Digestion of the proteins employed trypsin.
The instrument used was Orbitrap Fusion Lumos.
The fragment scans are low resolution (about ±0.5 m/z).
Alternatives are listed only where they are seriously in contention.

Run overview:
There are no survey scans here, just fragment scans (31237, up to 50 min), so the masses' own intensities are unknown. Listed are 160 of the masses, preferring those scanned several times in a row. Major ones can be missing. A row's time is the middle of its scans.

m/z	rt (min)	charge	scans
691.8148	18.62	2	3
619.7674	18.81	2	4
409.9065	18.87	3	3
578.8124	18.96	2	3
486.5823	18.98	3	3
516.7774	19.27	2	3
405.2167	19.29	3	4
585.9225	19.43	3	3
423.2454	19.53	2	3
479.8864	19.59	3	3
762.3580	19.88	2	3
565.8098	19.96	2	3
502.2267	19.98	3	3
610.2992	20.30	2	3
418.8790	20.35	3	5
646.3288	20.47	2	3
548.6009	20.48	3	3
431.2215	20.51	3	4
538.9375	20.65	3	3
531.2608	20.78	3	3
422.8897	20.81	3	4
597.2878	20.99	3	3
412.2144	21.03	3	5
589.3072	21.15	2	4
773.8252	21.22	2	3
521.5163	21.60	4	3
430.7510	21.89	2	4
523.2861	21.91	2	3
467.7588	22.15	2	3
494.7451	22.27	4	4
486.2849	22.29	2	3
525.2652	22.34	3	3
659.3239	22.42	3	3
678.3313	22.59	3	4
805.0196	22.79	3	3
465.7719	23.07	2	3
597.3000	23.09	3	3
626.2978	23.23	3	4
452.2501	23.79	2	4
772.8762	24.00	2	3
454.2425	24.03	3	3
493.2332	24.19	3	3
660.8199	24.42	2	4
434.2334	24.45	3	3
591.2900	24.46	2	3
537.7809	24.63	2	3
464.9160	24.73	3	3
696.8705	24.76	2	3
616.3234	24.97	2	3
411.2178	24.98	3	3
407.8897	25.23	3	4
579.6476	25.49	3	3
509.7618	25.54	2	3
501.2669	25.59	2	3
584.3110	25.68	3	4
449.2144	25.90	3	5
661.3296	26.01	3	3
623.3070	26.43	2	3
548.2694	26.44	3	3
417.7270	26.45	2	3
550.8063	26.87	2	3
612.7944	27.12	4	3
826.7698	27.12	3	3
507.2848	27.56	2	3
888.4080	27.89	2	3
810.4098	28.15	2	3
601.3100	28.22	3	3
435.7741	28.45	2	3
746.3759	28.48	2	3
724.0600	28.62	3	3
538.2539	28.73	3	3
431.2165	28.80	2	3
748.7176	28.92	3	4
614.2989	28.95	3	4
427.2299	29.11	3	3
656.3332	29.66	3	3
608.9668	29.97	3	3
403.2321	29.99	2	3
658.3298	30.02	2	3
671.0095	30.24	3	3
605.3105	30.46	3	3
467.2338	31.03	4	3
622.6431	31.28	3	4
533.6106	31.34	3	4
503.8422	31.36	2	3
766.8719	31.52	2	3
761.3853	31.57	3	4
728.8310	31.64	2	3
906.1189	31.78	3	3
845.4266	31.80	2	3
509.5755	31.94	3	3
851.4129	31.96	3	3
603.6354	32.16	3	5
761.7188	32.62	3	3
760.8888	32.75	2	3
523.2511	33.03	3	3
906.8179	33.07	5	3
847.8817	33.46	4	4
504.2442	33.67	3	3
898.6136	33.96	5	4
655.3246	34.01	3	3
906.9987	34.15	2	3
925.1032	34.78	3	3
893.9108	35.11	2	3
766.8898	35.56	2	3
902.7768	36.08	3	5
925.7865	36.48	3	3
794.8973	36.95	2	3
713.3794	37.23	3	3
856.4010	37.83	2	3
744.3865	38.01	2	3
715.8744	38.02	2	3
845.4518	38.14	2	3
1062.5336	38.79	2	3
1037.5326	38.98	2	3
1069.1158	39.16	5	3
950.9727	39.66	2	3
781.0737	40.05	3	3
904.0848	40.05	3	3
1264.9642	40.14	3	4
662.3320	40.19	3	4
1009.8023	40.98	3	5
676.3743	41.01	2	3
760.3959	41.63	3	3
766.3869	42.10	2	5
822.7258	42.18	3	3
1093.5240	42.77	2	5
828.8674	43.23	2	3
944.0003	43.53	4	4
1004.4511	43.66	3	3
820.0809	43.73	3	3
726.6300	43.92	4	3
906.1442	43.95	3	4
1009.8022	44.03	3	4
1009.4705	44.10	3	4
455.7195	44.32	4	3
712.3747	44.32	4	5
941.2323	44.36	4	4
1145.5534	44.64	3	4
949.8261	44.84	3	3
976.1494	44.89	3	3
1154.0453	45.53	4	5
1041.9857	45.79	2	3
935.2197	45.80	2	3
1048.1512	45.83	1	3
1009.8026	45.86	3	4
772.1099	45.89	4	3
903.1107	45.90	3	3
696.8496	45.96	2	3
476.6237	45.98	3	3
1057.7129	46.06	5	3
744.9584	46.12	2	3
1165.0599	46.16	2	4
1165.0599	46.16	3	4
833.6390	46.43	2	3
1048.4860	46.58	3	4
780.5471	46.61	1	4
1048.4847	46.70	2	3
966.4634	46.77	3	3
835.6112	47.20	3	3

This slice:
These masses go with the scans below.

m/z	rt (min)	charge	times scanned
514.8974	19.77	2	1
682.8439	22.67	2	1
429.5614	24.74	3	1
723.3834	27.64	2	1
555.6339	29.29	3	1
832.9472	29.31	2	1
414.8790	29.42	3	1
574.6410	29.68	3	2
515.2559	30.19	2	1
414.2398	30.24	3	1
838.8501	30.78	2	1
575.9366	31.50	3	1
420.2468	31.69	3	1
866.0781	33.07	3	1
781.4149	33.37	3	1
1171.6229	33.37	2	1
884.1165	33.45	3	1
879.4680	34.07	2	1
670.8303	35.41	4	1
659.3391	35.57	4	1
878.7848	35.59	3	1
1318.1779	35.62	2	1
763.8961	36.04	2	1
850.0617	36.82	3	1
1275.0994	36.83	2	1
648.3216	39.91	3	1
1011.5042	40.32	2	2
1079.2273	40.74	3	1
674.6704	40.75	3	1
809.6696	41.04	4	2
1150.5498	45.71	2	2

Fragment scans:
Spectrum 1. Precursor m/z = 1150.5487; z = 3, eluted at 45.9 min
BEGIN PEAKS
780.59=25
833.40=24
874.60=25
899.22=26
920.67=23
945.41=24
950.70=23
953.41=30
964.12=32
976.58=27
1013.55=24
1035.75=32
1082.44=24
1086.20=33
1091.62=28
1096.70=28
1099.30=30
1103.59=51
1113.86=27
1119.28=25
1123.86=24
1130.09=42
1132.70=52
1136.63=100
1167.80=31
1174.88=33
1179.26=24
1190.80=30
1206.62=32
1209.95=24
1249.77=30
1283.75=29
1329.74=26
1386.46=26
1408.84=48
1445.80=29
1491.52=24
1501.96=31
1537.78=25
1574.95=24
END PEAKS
Fragment annotation: none made
Best match: no confident match

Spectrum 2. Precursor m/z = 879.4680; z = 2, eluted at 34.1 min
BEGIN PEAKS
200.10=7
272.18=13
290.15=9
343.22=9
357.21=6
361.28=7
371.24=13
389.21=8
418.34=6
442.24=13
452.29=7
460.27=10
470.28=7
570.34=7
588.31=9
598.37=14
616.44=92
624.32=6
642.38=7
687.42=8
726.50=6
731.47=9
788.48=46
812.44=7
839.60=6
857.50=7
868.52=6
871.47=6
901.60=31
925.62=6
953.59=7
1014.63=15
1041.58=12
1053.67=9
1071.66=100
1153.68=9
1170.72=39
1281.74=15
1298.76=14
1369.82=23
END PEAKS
Fragment annotation:
- y4, 418.34
- y6, 616.44
- y7, 731.47
- y8, 788.48
- y9, 901.60
- y10, 1014.63
- y11, 1071.66
- y12, 1170.72
- y13, 1298.76
- y14, 1369.82
- b3, 290.15
- b4, 389.21
- b5, 460.27
- b6, 588.31
- b7, 687.42
- b9, 857.50
- y3-H2O, 343.22
- y6-H2O, 598.37
- y11-H2O, 1053.67
- y12-NH3, 1153.68
- y13-NH3, 1281.74
- b3-H2O, 272.18
- b4-H2O, 371.24
- b5-H2O, 442.24
- b6-H2O, 570.34
- b9-H2O, 839.60
- b10-NH3, 953.59
Best match: SDSVAQVGLLGDPTGTIK 99%

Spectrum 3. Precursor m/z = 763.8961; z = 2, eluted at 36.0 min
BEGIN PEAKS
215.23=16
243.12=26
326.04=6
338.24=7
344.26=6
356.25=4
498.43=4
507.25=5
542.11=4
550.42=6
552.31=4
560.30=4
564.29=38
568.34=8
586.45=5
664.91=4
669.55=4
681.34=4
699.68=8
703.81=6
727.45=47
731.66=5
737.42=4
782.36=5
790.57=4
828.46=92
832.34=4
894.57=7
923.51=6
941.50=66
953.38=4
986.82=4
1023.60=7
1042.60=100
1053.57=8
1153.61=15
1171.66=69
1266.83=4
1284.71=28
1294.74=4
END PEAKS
Fragment annotation:
- y4, 507.25
- y5, 564.29
- y6, 727.45
- y7, 828.46
- y8, 941.50
- y9, 1042.60
- y10, 1171.66
- y11, 1284.71
- b2, 243.12
- b3, 356.25
- y8-H2O, 923.51
- y10-H2O, 1153.61
- y11-H2O, 1266.83
- b3-H2O, 338.24
- b5-H2O, 568.34
- b6-H2O, 681.34
- b7-H2O, 782.36
- a2, 215.23
Best match: ELLETLTYGGFQR 99%

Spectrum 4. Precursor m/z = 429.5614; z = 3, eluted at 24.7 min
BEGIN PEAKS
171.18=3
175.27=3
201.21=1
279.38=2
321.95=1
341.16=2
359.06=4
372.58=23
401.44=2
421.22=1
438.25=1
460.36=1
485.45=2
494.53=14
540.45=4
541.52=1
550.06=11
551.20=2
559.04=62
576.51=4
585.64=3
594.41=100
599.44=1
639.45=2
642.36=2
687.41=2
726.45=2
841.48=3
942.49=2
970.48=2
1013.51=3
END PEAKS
Fragment annotation:
- y1, 175.27
- y6^2, 372.58
- y8^2, 494.53
- y9^2, 559.04
- y10^2, 594.41
- b2, 171.18
- y4-NH3, 540.45
- y7-NH3, 841.48
- y8-NH3, 970.48
- y8-H2O^2, 485.45
- y9-H2O^2, 550.06
- y10-H2O^2, 585.64
- y4-NH3 M+1, 541.52
Best match: VAEEDGERILR 99%

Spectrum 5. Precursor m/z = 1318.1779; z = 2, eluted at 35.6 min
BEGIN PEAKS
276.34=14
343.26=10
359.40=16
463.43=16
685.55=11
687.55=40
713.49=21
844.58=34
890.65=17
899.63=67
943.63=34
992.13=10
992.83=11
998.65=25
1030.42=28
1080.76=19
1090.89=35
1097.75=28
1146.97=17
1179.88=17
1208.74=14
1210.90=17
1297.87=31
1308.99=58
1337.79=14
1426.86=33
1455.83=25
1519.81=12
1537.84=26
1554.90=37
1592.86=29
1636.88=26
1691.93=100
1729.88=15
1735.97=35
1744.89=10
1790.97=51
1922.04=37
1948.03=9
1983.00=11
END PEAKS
Fragment annotation:
- y2, 276.34
- y8, 890.65
- y13, 1455.83
- y14, 1592.86
- y15, 1729.88
- y18, 1983.00
- y18^2, 992.13
- y21^2, 1146.97
- b3, 343.26
- b11, 1179.88
- b16, 1744.89
Best match: NVELPVGPVHHFMTADLVTVSDTR at M+1 85%

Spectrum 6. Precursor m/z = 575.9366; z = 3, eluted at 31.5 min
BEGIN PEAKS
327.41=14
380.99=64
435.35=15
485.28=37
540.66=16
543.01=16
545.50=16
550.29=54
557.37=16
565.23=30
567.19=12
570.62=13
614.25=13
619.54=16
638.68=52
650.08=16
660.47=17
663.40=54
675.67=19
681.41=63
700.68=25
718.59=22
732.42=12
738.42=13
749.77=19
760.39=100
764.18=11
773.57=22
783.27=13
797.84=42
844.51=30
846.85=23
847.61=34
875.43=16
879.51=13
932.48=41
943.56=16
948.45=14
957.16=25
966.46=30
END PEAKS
Fragment annotation:
- y3, 435.35
- y4, 550.29
- y5, 663.40
- y6, 760.39
- y6^2, 380.99
- y7, 875.43
- y8, 932.48
- y14^2, 797.84
- b4, 485.28
- b6, 681.41
- b9, 966.46
- b9-H2O, 948.45
Best match: MDHTPVIGDPIDMER 99%

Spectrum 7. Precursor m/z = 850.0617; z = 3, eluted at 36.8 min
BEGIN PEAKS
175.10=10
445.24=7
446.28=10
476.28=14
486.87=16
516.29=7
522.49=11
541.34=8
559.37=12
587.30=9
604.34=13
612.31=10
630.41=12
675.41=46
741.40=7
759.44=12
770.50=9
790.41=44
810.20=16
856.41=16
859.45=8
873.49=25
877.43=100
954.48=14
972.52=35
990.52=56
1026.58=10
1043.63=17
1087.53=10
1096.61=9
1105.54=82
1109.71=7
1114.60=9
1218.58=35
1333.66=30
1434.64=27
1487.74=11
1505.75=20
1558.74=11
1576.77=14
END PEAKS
Fragment annotation:
- y1, 175.10
- y3, 476.28
- y4, 604.34
- y5, 675.41
- y6, 790.41
- y7, 877.43
- y8, 990.52
- y9, 1105.54
- y10, 1218.58
- y11, 1333.66
- y12, 1434.64
- y13, 1505.75
- y14, 1576.77
- b4, 446.28
- b5, 559.37
- b6, 630.41
- b7, 759.44
- b8, 873.49
- b9, 972.52
- b10, 1043.63
- b10^2, 522.49
- b11, 1114.60
- b15, 1558.74
- y4-NH3, 587.30
- y7-H2O, 859.45
- y9-H2O, 1087.53
- y13-H2O, 1487.74
- b5-H2O, 541.34
- b6-H2O, 612.31
- b7-H2O, 741.40
- b8-NH3, 856.41
- b9-H2O, 954.48
- b10-NH3, 1026.58
- b11-H2O, 1096.61
- b9^2 or y8-H2O^2, 486.87
Best match: TTDQLAENVAATDLDLSDAQWDR 99%

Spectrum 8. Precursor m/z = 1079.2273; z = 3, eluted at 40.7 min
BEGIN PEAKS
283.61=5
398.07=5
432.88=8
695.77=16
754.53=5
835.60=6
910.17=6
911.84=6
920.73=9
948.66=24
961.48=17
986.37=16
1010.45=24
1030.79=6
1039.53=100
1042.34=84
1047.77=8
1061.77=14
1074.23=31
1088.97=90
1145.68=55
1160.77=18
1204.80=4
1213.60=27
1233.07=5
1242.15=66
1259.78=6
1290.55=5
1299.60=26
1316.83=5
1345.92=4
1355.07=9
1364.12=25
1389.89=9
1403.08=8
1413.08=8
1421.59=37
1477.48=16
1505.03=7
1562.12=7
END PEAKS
Fragment annotation:
- y11, 1389.89
- y11^2, 695.77
- y12, 1505.03
- y17^2, 1010.45
- y21^2, 1213.60
- y22^2, 1242.15
- y23^2, 1299.60
- y24^2, 1364.12
- y25^2, 1421.59
- y28^2, 1562.12
- b7, 754.53
- b9, 948.66
- b10, 1061.77
- b11, 1160.77
- b13, 1316.83
- b26^2, 1403.08
- y10-NH3, 1259.78
- y23-H2O^2, 1290.55
- y24-H2O^2, 1355.07
- a9, 920.73
Best match: LPALDEDGHLVGVVTTNDIVEFVVRDQER 99%

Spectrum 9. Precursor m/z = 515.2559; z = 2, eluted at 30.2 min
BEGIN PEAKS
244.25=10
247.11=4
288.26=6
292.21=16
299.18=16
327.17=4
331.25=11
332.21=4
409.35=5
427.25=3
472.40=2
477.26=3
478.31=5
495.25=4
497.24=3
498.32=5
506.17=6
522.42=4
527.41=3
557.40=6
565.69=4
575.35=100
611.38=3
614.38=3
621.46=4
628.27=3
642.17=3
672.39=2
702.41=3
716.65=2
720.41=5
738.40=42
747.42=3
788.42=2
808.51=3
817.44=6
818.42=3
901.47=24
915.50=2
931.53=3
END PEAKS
Fragment annotation:
- y2, 244.25
- y3, 331.25
- y4, 478.31
- y5, 575.35
- y5^2, 288.26
- y6, 738.40
- y7, 901.47
- b3, 292.21
- y5-H2O, 557.40
- y6-H2O, 720.41
- a4, 427.25
Best match: GAYYPFSPK 98%

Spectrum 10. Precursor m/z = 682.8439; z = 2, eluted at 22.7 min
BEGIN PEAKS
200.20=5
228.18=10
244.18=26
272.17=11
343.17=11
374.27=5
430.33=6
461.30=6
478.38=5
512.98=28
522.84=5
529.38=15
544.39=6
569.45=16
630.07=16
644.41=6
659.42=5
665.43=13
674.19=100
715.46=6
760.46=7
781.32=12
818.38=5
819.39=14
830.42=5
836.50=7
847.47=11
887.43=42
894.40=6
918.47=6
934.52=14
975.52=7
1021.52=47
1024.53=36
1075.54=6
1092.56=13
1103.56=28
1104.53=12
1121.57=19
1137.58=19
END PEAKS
Fragment annotation:
- y2, 244.18
- y4, 430.33
- y5, 529.38
- y6, 644.41
- y7, 715.46
- y8, 830.42
- y9, 887.43
- y10, 1024.53
- y10^2, 512.98
- y11, 1137.58
- y11^2, 569.45
- b2, 228.18
- b4, 478.38
- b8, 836.50
- b11, 1121.57
- b4-NH3, 461.30
- b8-H2O, 818.38
- b8-NH3, 819.39
- b9-NH3, 918.47
- b10-NH3, 975.52
- b11-H2O, 1103.56
- a2, 200.20
- p-H2O^2, 674.19
Best match: QVIHGDADVGEPK 99%

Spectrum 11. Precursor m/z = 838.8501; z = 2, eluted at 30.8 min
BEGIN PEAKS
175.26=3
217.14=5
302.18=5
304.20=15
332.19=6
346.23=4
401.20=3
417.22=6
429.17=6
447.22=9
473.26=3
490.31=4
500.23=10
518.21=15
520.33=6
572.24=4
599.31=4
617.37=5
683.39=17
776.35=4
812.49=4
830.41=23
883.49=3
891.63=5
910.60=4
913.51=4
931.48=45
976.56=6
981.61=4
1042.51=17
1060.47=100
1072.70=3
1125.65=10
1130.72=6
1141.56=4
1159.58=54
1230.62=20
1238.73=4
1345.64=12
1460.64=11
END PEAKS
Fragment annotation:
- y1, 175.26
- y4, 520.33
- y5, 683.39
- y6, 830.41
- y7, 931.48
- y8, 1060.47
- y9, 1159.58
- y10, 1230.62
- y11, 1345.64
- y12, 1460.64
- b2, 217.14
- b3, 332.19
- b4, 447.22
- b5, 518.21
- b6, 617.37
- y3-H2O, 401.20
- y6-H2O, 812.49
- y7-H2O, 913.51
- y8-H2O, 1042.51
- y9-H2O, 1141.56
- b4-H2O, 429.17
- b5-H2O, 500.23
- b6-H2O, 599.31
- b9-H2O, 976.56
- a5, 490.31
- y2 or a3, 304.20
Best match: TDDDAVETFYTDER 99%

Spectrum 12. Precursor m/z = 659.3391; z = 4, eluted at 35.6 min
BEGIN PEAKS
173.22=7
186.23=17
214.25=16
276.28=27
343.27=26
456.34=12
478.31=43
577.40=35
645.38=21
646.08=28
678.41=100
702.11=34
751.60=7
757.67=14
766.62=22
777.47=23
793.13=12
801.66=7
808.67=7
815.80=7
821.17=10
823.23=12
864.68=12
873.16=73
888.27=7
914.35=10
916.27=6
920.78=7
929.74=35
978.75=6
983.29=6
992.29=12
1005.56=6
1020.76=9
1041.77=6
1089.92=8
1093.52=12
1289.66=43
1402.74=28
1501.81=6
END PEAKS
Fragment annotation:
- y2, 276.28
- y4, 478.31
- y5, 577.40
- y6, 678.41
- y7, 777.47
- y9, 1005.56
- y18^2, 992.29
- y19^2, 1041.77
- y20^2, 1089.92
- b2, 214.25
- b3, 343.27
- b4, 456.34
- b15^2, 815.80
- b16^2, 873.16
- b17^2, 929.74
- b23^3, 821.17
- y12-H2O^2, 646.08
- y18-H2O^2, 983.29
- b17-H2O^2, 920.78
- b19-H2O^2, 1020.76
- a2, 186.23
Best match: NVELPVGPVHHFMTADLVTVSDTR 99%

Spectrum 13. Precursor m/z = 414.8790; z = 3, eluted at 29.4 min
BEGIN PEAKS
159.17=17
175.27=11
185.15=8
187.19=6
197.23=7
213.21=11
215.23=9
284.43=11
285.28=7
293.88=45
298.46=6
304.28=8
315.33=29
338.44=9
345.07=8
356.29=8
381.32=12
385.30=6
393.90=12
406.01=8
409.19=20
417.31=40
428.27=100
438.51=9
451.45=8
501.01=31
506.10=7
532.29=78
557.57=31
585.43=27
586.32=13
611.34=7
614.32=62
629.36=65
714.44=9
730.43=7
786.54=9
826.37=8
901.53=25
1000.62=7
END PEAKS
Fragment annotation:
- y1, 175.27
- y2, 304.28
- y3, 417.31
- y4, 532.29
- y5, 629.36
- y5^2, 315.33
- b4, 428.27
- b5, 614.32
- b6^2, 356.29
- b7, 826.37
- y5-H2O, 611.34
- b2-NH3, 197.23
- p-H2O^3, 409.19
- imm W, 159.17
Best match: GRVDWPDIER 99%

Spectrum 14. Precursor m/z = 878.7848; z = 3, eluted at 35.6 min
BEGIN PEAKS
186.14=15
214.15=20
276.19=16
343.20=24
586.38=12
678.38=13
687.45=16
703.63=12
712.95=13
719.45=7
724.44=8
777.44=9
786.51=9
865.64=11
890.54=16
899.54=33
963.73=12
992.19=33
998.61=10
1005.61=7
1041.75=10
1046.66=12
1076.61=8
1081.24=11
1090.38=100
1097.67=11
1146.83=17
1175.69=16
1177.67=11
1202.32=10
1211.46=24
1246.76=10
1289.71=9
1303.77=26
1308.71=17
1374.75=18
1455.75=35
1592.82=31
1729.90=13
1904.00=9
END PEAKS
Same neutral mass as scan 12, in a different charge state and at about the same time. Recurring here: that scan's b3, y2, y6, y7, y9, y18^2, y19^2 and y20^2.
Fragment annotation:
- y2, 276.19
- y6, 678.38
- y7, 777.44
- y8, 890.54
- y9, 1005.61
- y10, 1076.61
- y11, 1177.67
- y12, 1308.71
- y13, 1455.75
- y14, 1592.82
- y15, 1729.90
- y15^2, 865.64
- y17^2, 963.73
- y18^2, 992.19
- y19^2, 1041.75
- y20^2, 1090.38
- y21^2, 1146.83
- y22^2, 1211.46
- b2, 214.15
- b3, 343.20
- y13-H2O^2, 719.45
- y20-H2O^2, 1081.24
- y22-H2O^2, 1202.32
- a2, 186.14
Best match: NVELPVGPVHHFMTADLVTVSDTR 99%

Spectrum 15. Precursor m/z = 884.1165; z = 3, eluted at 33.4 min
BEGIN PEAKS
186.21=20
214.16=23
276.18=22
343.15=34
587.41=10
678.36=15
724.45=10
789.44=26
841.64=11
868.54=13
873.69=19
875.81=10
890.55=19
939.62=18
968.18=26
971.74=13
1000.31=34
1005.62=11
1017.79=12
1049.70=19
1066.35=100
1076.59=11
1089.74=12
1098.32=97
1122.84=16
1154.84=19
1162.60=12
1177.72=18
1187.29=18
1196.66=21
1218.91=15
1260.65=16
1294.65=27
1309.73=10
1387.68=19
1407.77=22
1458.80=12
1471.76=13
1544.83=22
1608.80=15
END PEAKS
Against scan 14, the neutral mass is about 16.00 Da heavier. The peaks in common include scan 14's b2, b3, y2, y6, y8, y9, y10 and y11. Shifted by that mass, divided by the ion's charge: scan 14's y13 to 1471.76, y14 to 1608.80, y15^2 to 873.69, y17^2 to 971.74, y18^2 to 1000.31.
Fragment annotation:
- y2, 276.18
- y6, 678.36
- y8, 890.55
- y9, 1005.62
- y10, 1076.59
- y11, 1177.72
- y13, 1471.76
- y14, 1608.80
- y15^2, 873.69
- y17^2, 971.74
- y18^2, 1000.31
- y19^2, 1049.70
- y20^2, 1098.32
- y21^2, 1154.84
- b2, 214.16
- b3, 343.15
- b8-NH3, 789.44
- b11-NH3, 1162.60
- b12-NH3, 1309.73
- a2, 186.21
Best match: NVELPVGPVHHFM[+15.9949]TADLVTVSDTR 99%

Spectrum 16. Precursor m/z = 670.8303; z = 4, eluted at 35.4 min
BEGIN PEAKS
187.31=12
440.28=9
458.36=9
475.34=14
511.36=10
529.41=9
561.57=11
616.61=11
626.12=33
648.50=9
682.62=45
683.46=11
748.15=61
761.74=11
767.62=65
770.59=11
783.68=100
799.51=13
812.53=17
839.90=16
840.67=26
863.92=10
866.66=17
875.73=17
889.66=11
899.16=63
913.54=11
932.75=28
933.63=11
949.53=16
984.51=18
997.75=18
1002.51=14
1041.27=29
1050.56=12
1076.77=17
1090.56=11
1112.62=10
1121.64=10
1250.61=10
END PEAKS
Fragment annotation:
- y4, 440.28
- y5, 511.36
- y7, 683.46
- y8, 812.53
- y9, 949.53
- y9^2, 475.34
- y10, 1050.56
- y11, 1121.64
- y11^2, 561.57
- y12, 1250.61
- y12^2, 626.12
- y13^2, 682.62
- y14^2, 748.15
- y15^2, 783.68
- y16^2, 839.90
- y17^2, 875.73
- y19^2, 997.75
- y20^2, 1041.27
- b5, 458.36
- b6, 529.41
- b11, 1002.51
- b10-H2O, 913.54
- b11-H2O, 984.51
- b18^2 or y17-H2O^2, 866.66
- y21^2 or b22-H2O^2, 1076.77
Best match: LATTAAASEDALAMIEATHEATAAGHR 99%

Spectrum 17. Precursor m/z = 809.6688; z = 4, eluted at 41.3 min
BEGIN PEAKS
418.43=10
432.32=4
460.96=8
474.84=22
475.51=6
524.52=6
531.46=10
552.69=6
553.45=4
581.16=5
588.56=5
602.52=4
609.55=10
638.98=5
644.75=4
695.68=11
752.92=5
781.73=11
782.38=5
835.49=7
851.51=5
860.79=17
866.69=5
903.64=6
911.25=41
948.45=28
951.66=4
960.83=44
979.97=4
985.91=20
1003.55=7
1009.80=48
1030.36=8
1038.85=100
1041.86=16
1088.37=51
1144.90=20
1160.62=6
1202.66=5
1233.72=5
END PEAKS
The same neutral mass as scan 8, at another charge. Shared peaks include that scan's b9, b11 and y11^2.
Fragment annotation:
- y3, 432.32
- y10^2, 638.98
- y11^2, 695.68
- y12^2, 752.92
- y15^2, 911.25
- y16^2, 960.83
- y17^2, 1009.80
- y18^2, 1038.85
- y19^2, 1088.37
- y20^2, 1144.90
- y26^3, 985.91
- y28^3, 1041.86
- b9, 948.45
- b9^2, 474.84
- b10^2, 531.46
- b11, 1160.62
- b12^2, 609.55
- y14-H2O^2, 851.51
- y16-H2O^2, 951.66
- y14^2 or y23-H2O^3, 860.79
Best match: LPALDEDGHLVGVVTTNDIVEFVVRDQER 99%

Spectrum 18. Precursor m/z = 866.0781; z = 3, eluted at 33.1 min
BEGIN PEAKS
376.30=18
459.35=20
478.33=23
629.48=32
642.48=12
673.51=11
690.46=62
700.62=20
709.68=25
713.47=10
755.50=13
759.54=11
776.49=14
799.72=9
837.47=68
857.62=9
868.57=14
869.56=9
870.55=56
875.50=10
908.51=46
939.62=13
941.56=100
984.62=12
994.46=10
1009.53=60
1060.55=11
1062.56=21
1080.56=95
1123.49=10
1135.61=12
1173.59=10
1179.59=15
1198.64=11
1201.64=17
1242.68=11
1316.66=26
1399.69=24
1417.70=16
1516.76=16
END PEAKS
Fragment annotation:
- y4, 478.33
- y6, 690.46
- y7, 837.47
- y8, 908.51
- y9, 1009.53
- y10, 1080.56
- y11, 1179.59
- b6, 642.48
- b7, 755.50
- b8, 870.55
- b9, 941.56
- b11, 1201.64
- b12, 1316.66
- b13, 1417.70
- b13^2, 709.68
- b14, 1516.76
- b13-H2O, 1399.69
- b13-H2O^2, 700.62
Best match: AIRDGEIDAPYDTVATAFPDSSER 99%

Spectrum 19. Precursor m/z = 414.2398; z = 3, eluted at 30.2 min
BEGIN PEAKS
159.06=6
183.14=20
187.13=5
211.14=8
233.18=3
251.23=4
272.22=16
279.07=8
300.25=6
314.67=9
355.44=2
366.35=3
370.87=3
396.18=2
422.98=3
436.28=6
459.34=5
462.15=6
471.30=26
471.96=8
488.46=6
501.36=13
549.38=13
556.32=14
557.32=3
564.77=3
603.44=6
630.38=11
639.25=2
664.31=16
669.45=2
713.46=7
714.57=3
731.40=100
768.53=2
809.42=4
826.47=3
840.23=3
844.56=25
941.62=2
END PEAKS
Fragment annotation:
- y4, 501.36
- y4^2, 251.23
- y5, 630.38
- y6, 731.40
- y6^2, 366.35
- y7, 844.56
- y7^2, 422.98
- y8, 941.62
- y8^2, 471.30
- y8^3, 314.67
- b2, 300.25
- y6-H2O, 713.46
- y7-H2O, 826.47
- a2, 272.22
- imm W, 159.06
- y6-H2O M+1, 714.57
Best match: LWPITETRPK 99%

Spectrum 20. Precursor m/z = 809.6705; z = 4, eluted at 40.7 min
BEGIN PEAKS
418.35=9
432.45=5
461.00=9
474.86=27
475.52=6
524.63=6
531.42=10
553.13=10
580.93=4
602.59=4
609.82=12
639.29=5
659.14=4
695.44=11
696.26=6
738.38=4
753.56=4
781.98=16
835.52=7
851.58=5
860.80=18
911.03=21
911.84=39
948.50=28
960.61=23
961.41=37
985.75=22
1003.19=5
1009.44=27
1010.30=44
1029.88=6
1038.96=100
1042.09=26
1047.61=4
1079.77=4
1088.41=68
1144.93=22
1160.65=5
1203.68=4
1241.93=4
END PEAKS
The same precursor as scan 17. Shared peaks include scan 17's y11^2, y15^2, y16^2, y17^2, y18^2, y19^2, y20^2 and y26^3.
Fragment annotation:
- y3, 432.45
- y11^2, 695.44
- y15^2, 911.03
- y16^2, 960.61
- y17^2, 1010.30
- y18^2, 1038.96
- y19^2, 1088.41
- y20^2, 1144.93
- y22^2, 1241.93
- y26^3, 985.75
- y27^3, 1009.44
- b6, 639.29
- b9, 948.50
- b9^2, 474.86
- b10^2, 531.42
- b11^2, 580.93
- b13^2, 659.14
- y14-H2O^2, 851.58
- y14^2 or y23-H2O^3, 860.80
Best match: LPALDEDGHLVGVVTTNDIVEFVVRDQER 99%

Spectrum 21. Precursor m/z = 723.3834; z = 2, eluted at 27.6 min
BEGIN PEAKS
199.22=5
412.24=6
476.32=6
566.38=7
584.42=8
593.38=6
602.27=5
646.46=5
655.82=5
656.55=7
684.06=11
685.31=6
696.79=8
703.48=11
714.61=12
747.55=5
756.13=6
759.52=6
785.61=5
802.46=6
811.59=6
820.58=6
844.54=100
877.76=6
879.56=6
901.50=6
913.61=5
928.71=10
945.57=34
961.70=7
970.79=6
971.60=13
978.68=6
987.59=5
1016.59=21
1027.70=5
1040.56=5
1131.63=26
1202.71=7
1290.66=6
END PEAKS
Fragment annotation:
- y4, 476.32
- y6, 646.46
- y7, 747.55
- y8, 844.54
- y9, 945.57
- y10, 1016.59
- y11, 1131.63
- y11^2, 566.38
- y12, 1202.71
- b7, 602.27
- b5-H2O, 412.24
- b7-H2O, 584.42
- p-H2O^2, 714.61
Best match: VGSADATPTAVTLSR 99%

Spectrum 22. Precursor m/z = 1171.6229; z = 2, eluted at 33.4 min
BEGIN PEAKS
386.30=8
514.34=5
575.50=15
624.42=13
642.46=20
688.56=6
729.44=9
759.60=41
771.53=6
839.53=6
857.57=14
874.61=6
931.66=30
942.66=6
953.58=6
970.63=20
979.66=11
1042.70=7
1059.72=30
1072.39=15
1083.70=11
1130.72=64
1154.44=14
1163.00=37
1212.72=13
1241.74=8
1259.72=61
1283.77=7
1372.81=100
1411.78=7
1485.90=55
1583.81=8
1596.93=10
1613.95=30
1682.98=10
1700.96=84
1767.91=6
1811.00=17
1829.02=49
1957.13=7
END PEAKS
Fragment annotation:
- y5, 575.50
- y6, 688.56
- y7, 759.60
- y8, 874.61
- y9, 931.66
- y10, 1059.72
- y11, 1130.72
- y12, 1259.72
- y13, 1372.81
- y14, 1485.90
- y15, 1613.95
- y16, 1700.96
- y17, 1829.02
- y18, 1957.13
- y20^2, 1072.39
- b4, 386.30
- b5, 514.34
- b6, 642.46
- b7, 729.44
- b9, 970.63
- b10, 1083.70
- b11, 1212.72
- b12, 1283.77
- b13, 1411.78
- b15, 1583.81
- b17, 1767.91
- y10-NH3, 1042.70
- y12-H2O, 1241.74
- y15-NH3, 1596.93
- y16-H2O, 1682.98
- y17-H2O, 1811.00
- b6-H2O, 624.42
- b8-H2O, 839.53
- b9-NH3, 953.58
- a9, 942.66
- b8 or y8-NH3, 857.57
- p-H2O^2, 1163.00
Best match: AQGEKQSQILEAQGDAISTVLR 99%

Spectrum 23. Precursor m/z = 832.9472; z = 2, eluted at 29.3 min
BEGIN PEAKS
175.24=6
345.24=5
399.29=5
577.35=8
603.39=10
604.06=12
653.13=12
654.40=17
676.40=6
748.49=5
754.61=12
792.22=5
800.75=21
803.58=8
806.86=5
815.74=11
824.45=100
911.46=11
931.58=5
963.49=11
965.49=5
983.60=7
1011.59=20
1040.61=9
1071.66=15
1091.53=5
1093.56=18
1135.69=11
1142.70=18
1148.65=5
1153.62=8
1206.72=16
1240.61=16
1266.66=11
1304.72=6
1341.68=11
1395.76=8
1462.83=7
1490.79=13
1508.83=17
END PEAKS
Fragment annotation:
- y1, 175.24
- y5, 654.40
- y7, 911.46
- y8, 1040.61
- y9, 1153.62
- y9^2, 577.35
- y10, 1266.66
- y11, 1395.76
- y12, 1508.83
- b3, 399.29
- b6, 754.61
- b8, 1011.59
- b9, 1148.65
- b10^2, 603.39
- b11, 1304.72
- b11^2, 653.13
- b12, 1490.79
- y9-H2O, 1135.69
- a8, 983.60
- a12, 1462.83
Best match: RLEIIEQEHGVWR 70% / RLEILEQEHGVWR 30%
The I/L forms fit the peaks equally well.

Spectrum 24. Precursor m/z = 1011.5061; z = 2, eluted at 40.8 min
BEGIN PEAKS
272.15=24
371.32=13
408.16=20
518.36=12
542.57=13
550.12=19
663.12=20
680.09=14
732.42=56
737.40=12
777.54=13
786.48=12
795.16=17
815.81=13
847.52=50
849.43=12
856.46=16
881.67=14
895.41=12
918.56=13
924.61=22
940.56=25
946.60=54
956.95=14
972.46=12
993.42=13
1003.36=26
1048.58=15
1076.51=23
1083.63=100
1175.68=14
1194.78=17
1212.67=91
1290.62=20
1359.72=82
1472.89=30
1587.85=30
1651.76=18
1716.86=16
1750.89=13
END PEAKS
Fragment annotation:
- y2, 272.15
- y3, 371.32
- y4, 518.36
- y6, 732.42
- y7, 847.52
- y8, 946.60
- y9, 1083.63
- y9^2, 542.57
- y10, 1212.67
- y11, 1359.72
- y12, 1472.89
- y13, 1587.85
- y14, 1716.86
- y15^2, 940.56
- b5, 550.12
- b9, 1076.51
- b10, 1175.68
- b11, 1290.62
- b14, 1651.76
- b15, 1750.89
- b16^2, 924.61
- p-NH3^2, 1003.36
Best match: AAYEDLFEHVDTLFVPR 99%

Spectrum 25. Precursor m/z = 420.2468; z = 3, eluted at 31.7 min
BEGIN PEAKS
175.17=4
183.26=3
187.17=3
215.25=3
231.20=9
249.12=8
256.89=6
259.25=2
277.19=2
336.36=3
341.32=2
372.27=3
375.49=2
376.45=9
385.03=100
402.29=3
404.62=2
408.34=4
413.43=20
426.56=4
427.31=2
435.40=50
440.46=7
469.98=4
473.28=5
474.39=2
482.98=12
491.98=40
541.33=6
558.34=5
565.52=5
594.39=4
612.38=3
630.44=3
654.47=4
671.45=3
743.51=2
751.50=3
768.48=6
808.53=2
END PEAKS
Fragment annotation:
- y1, 175.17
- y4, 558.34
- y5, 671.45
- y5^2, 336.36
- y6, 768.48
- y6^2, 385.03
- y7^2, 435.40
- y8^2, 491.98
- y9^2, 565.52
- b2, 277.19
- b7^2, 408.34
- y4-NH3, 541.33
- y6-NH3^2, 376.45
- y8-H2O^2, 482.98
- b3-H2O, 372.27
- b4-H2O, 473.28
- a2, 249.12
- b4-H2O M+1, 474.39
Best match: EFLTPINIRR 99%

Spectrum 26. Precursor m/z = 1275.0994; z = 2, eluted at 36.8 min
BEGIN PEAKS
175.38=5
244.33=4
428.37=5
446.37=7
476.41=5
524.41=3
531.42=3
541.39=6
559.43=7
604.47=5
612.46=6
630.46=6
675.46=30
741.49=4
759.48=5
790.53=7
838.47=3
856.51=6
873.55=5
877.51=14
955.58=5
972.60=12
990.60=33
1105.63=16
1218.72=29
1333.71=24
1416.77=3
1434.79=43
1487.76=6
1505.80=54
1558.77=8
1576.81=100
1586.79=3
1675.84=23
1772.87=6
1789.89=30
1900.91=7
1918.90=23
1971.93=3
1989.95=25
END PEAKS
Fragment annotation:
- y3, 476.41
- y4, 604.47
- y5, 675.46
- y6, 790.53
- y7, 877.51
- y8, 990.60
- y9, 1105.63
- y10, 1218.72
- y11, 1333.71
- y12, 1434.79
- y13, 1505.80
- y14, 1576.81
- y15, 1675.84
- y15^2, 838.47
- y16, 1789.89
- y17, 1918.90
- y18, 1989.95
- b4, 446.37
- b5, 559.43
- b6, 630.46
- b7, 759.48
- b8, 873.55
- b9, 972.60
- b15, 1558.77
- y12-H2O, 1416.77
- y13-H2O, 1487.76
- y16-NH3, 1772.87
- y17-H2O, 1900.91
- y18-H2O, 1971.93
- b4-H2O, 428.37
- b5-H2O, 541.39
- b6-H2O, 612.46
- b7-H2O, 741.49
- b8-NH3, 856.51
- b9-NH3, 955.58
- a5, 531.42
Best match: TTDQLAENVAATDLDLSDAQWDR at M+1 99%

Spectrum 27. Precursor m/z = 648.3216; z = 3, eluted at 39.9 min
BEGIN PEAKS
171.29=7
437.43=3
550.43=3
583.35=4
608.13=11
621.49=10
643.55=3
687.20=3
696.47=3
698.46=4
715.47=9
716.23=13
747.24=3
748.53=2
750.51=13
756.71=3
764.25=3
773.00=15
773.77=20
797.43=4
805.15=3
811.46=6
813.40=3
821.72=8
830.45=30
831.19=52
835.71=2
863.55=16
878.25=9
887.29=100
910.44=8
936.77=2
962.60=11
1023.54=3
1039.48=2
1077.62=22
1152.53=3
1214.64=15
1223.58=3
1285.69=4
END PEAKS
Fragment annotation:
- y3, 437.43
- y4, 550.43
- y5, 621.49
- y6, 750.51
- y7, 863.55
- y8, 962.60
- y9, 1077.62
- y10, 1214.64
- y10^2, 608.13
- y11, 1285.69
- y11^2, 643.55
- y12^2, 687.20
- y13^2, 715.47
- y14^2, 773.00
- y15^2, 830.45
- y16^2, 887.29
- y17^2, 936.77
- b2, 171.29
- y15-H2O^2, 821.72
- y16-H2O^2, 878.25
Best match: AVIDDGSAHDVLEALRDF 99%

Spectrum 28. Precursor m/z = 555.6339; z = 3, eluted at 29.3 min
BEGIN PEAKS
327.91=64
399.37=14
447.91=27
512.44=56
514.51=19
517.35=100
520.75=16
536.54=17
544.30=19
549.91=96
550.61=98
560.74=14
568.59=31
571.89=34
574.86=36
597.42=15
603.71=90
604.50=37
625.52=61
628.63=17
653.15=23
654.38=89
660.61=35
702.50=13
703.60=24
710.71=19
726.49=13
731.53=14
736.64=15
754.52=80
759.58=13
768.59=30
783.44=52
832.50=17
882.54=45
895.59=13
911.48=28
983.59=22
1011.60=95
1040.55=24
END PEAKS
Fragment annotation:
- y4, 517.35
- y5, 654.38
- y5^2, 327.91
- y6, 783.44
- y7, 911.48
- y8, 1040.55
- y8^2, 520.75
- b3, 399.37
- b4, 512.44
- b5, 625.52
- b6, 754.52
- b7, 882.54
- b8, 1011.60
- b9^2, 574.86
- b10^2, 603.71
- b11^2, 653.15
- a5, 597.42
- p-H2O^3, 549.91
Best match: RLEIIEQEHGVWR 70% / RLEILEQEHGVWR 30%
The I/L forms fit the peaks equally well.

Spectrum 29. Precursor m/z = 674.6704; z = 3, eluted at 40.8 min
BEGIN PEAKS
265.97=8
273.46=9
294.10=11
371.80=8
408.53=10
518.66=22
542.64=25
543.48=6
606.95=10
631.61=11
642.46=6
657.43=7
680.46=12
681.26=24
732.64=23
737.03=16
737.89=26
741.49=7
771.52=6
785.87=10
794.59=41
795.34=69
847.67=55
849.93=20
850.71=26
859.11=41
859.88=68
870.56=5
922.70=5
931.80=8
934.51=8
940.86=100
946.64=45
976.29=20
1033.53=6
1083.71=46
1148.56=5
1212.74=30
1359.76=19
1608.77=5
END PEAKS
Same neutral mass as scan 24, in a different charge state and at about the same time. The peaks in common include that scan's y6, y7, y8, y9, y9^2, y10, y11 and y15^2.
Fragment annotation:
- y4, 518.66
- y5, 631.61
- y6, 732.64
- y7, 847.67
- y8, 946.64
- y9, 1083.71
- y9^2, 542.64
- y10, 1212.74
- y10^2, 606.95
- y11, 1359.76
- y11^2, 680.46
- y12^2, 737.03
- y13^2, 794.59
- y14^2, 859.11
- y15^2, 940.86
- y16^2, 976.29
- y15-H2O^2, 931.80
- y13-H2O^2 or y13-NH3^2, 785.87
Best match: AAYEDLFEHVDTLFVPR 99%

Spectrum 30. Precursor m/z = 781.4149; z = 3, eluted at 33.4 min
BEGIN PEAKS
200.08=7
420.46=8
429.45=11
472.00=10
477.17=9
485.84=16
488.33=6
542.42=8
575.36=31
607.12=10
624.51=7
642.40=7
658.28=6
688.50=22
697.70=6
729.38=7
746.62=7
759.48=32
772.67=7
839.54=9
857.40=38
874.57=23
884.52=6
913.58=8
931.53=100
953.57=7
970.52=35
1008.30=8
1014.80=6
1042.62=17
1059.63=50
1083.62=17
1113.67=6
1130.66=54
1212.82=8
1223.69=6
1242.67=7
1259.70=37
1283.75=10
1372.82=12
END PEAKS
Same neutral mass as scan 22, in a different charge state and at about the same time. Recurring here: scan 22's y6, y7, y8, y9, y10, y11, y12 and y13.
Fragment annotation:
- y4, 488.33
- y5, 575.36
- y6, 688.50
- y7, 759.48
- y8, 874.57
- y9, 931.53
- y10, 1059.63
- y11, 1130.66
- y12, 1259.70
- y13, 1372.82
- b2, 200.08
- b7, 729.38
- b8, 857.40
- b8^2, 429.45
- b9, 970.52
- b9^2, 485.84
- b10, 1083.62
- b10^2, 542.42
- b11, 1212.82
- b11^2, 607.12
- b12, 1283.75
- b17^2, 884.52
- y9-H2O, 913.58
- y10-NH3, 1042.62
- y11-NH3, 1113.67
- y12-NH3, 1242.67
- b8-H2O, 839.54
- b8-H2O^2, 420.46
- b9-NH3, 953.57
Best match: AQGEKQSQILEAQGDAISTVLR 99%

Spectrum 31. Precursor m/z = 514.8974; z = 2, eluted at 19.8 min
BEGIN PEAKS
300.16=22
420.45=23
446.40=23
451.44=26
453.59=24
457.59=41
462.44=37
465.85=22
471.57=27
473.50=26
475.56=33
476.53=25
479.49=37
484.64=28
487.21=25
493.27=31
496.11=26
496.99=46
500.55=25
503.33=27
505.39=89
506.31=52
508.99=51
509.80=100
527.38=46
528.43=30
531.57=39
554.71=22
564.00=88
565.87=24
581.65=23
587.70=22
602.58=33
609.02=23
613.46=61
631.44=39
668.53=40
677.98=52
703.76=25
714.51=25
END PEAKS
Fragment annotation: none made
Best match: none found

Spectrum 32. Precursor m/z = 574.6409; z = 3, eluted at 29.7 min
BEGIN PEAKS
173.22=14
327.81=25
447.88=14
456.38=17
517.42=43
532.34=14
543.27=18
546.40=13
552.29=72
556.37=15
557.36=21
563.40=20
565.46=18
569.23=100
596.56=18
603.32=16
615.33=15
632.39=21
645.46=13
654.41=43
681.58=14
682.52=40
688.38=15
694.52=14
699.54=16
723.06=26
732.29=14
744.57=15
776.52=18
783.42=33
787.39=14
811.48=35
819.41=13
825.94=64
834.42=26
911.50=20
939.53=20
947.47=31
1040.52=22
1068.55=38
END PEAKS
Fragment annotation:
- y4, 517.42
- y5, 654.41
- y5^2, 327.81
- y6, 783.42
- y7, 911.50
- y8, 1040.52
- b5, 682.52
- b6, 811.48
- b7, 939.53
- b8, 1068.55
- b9^2, 603.32
- b11^2, 681.58
- y7^2 or b3, 456.38
Best match: [+57.0215]-RLEIIEQEHGVWR 45% / RLE[+57.0215]IIEQEHGVWR 20% / [+57.0215]-RLEILEQEHGVWR 10%

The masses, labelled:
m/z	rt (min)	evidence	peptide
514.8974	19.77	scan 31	no label
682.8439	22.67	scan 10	QVIHGDADVGEPK
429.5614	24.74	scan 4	VAEEDGERILR
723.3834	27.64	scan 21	VGSADATPTAVTLSR
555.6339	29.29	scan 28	RLEIIEQEHGVWR (I or L uncertain)
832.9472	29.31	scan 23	RLEIIEQEHGVWR (I or L uncertain)
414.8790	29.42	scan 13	GRVDWPDIER
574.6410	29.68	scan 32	[+57.0215]-RLEIIEQEHGVWR (only a guess)
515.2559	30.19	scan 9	GAYYPFSPK
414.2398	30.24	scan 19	LWPITETRPK
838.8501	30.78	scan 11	TDDDAVETFYTDER
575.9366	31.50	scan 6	MDHTPVIGDPIDMER
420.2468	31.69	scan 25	EFLTPINIRR
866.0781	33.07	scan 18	AIRDGEIDAPYDTVATAFPDSSER
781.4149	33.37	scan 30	AQGEKQSQILEAQGDAISTVLR
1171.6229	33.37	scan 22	AQGEKQSQILEAQGDAISTVLR
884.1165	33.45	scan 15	NVELPVGPVHHFM[+15.9949]TADLVTVSDTR
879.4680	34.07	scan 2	SDSVAQVGLLGDPTGTIK
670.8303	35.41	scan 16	LATTAAASEDALAMIEATHEATAAGHR
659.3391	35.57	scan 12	NVELPVGPVHHFMTADLVTVSDTR
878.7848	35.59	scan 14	NVELPVGPVHHFMTADLVTVSDTR
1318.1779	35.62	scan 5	NVELPVGPVHHFMTADLVTVSDTR at M+1
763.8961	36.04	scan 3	ELLETLTYGGFQR
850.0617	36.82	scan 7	TTDQLAENVAATDLDLSDAQWDR
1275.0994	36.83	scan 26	TTDQLAENVAATDLDLSDAQWDR at M+1
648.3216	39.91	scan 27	AVIDDGSAHDVLEALRDF
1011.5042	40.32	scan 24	AAYEDLFEHVDTLFVPR
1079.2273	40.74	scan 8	LPALDEDGHLVGVVTTNDIVEFVVRDQER
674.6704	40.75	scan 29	AAYEDLFEHVDTLFVPR
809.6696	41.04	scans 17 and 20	LPALDEDGHLVGVVTTNDIVEFVVRDQER
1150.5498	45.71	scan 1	no label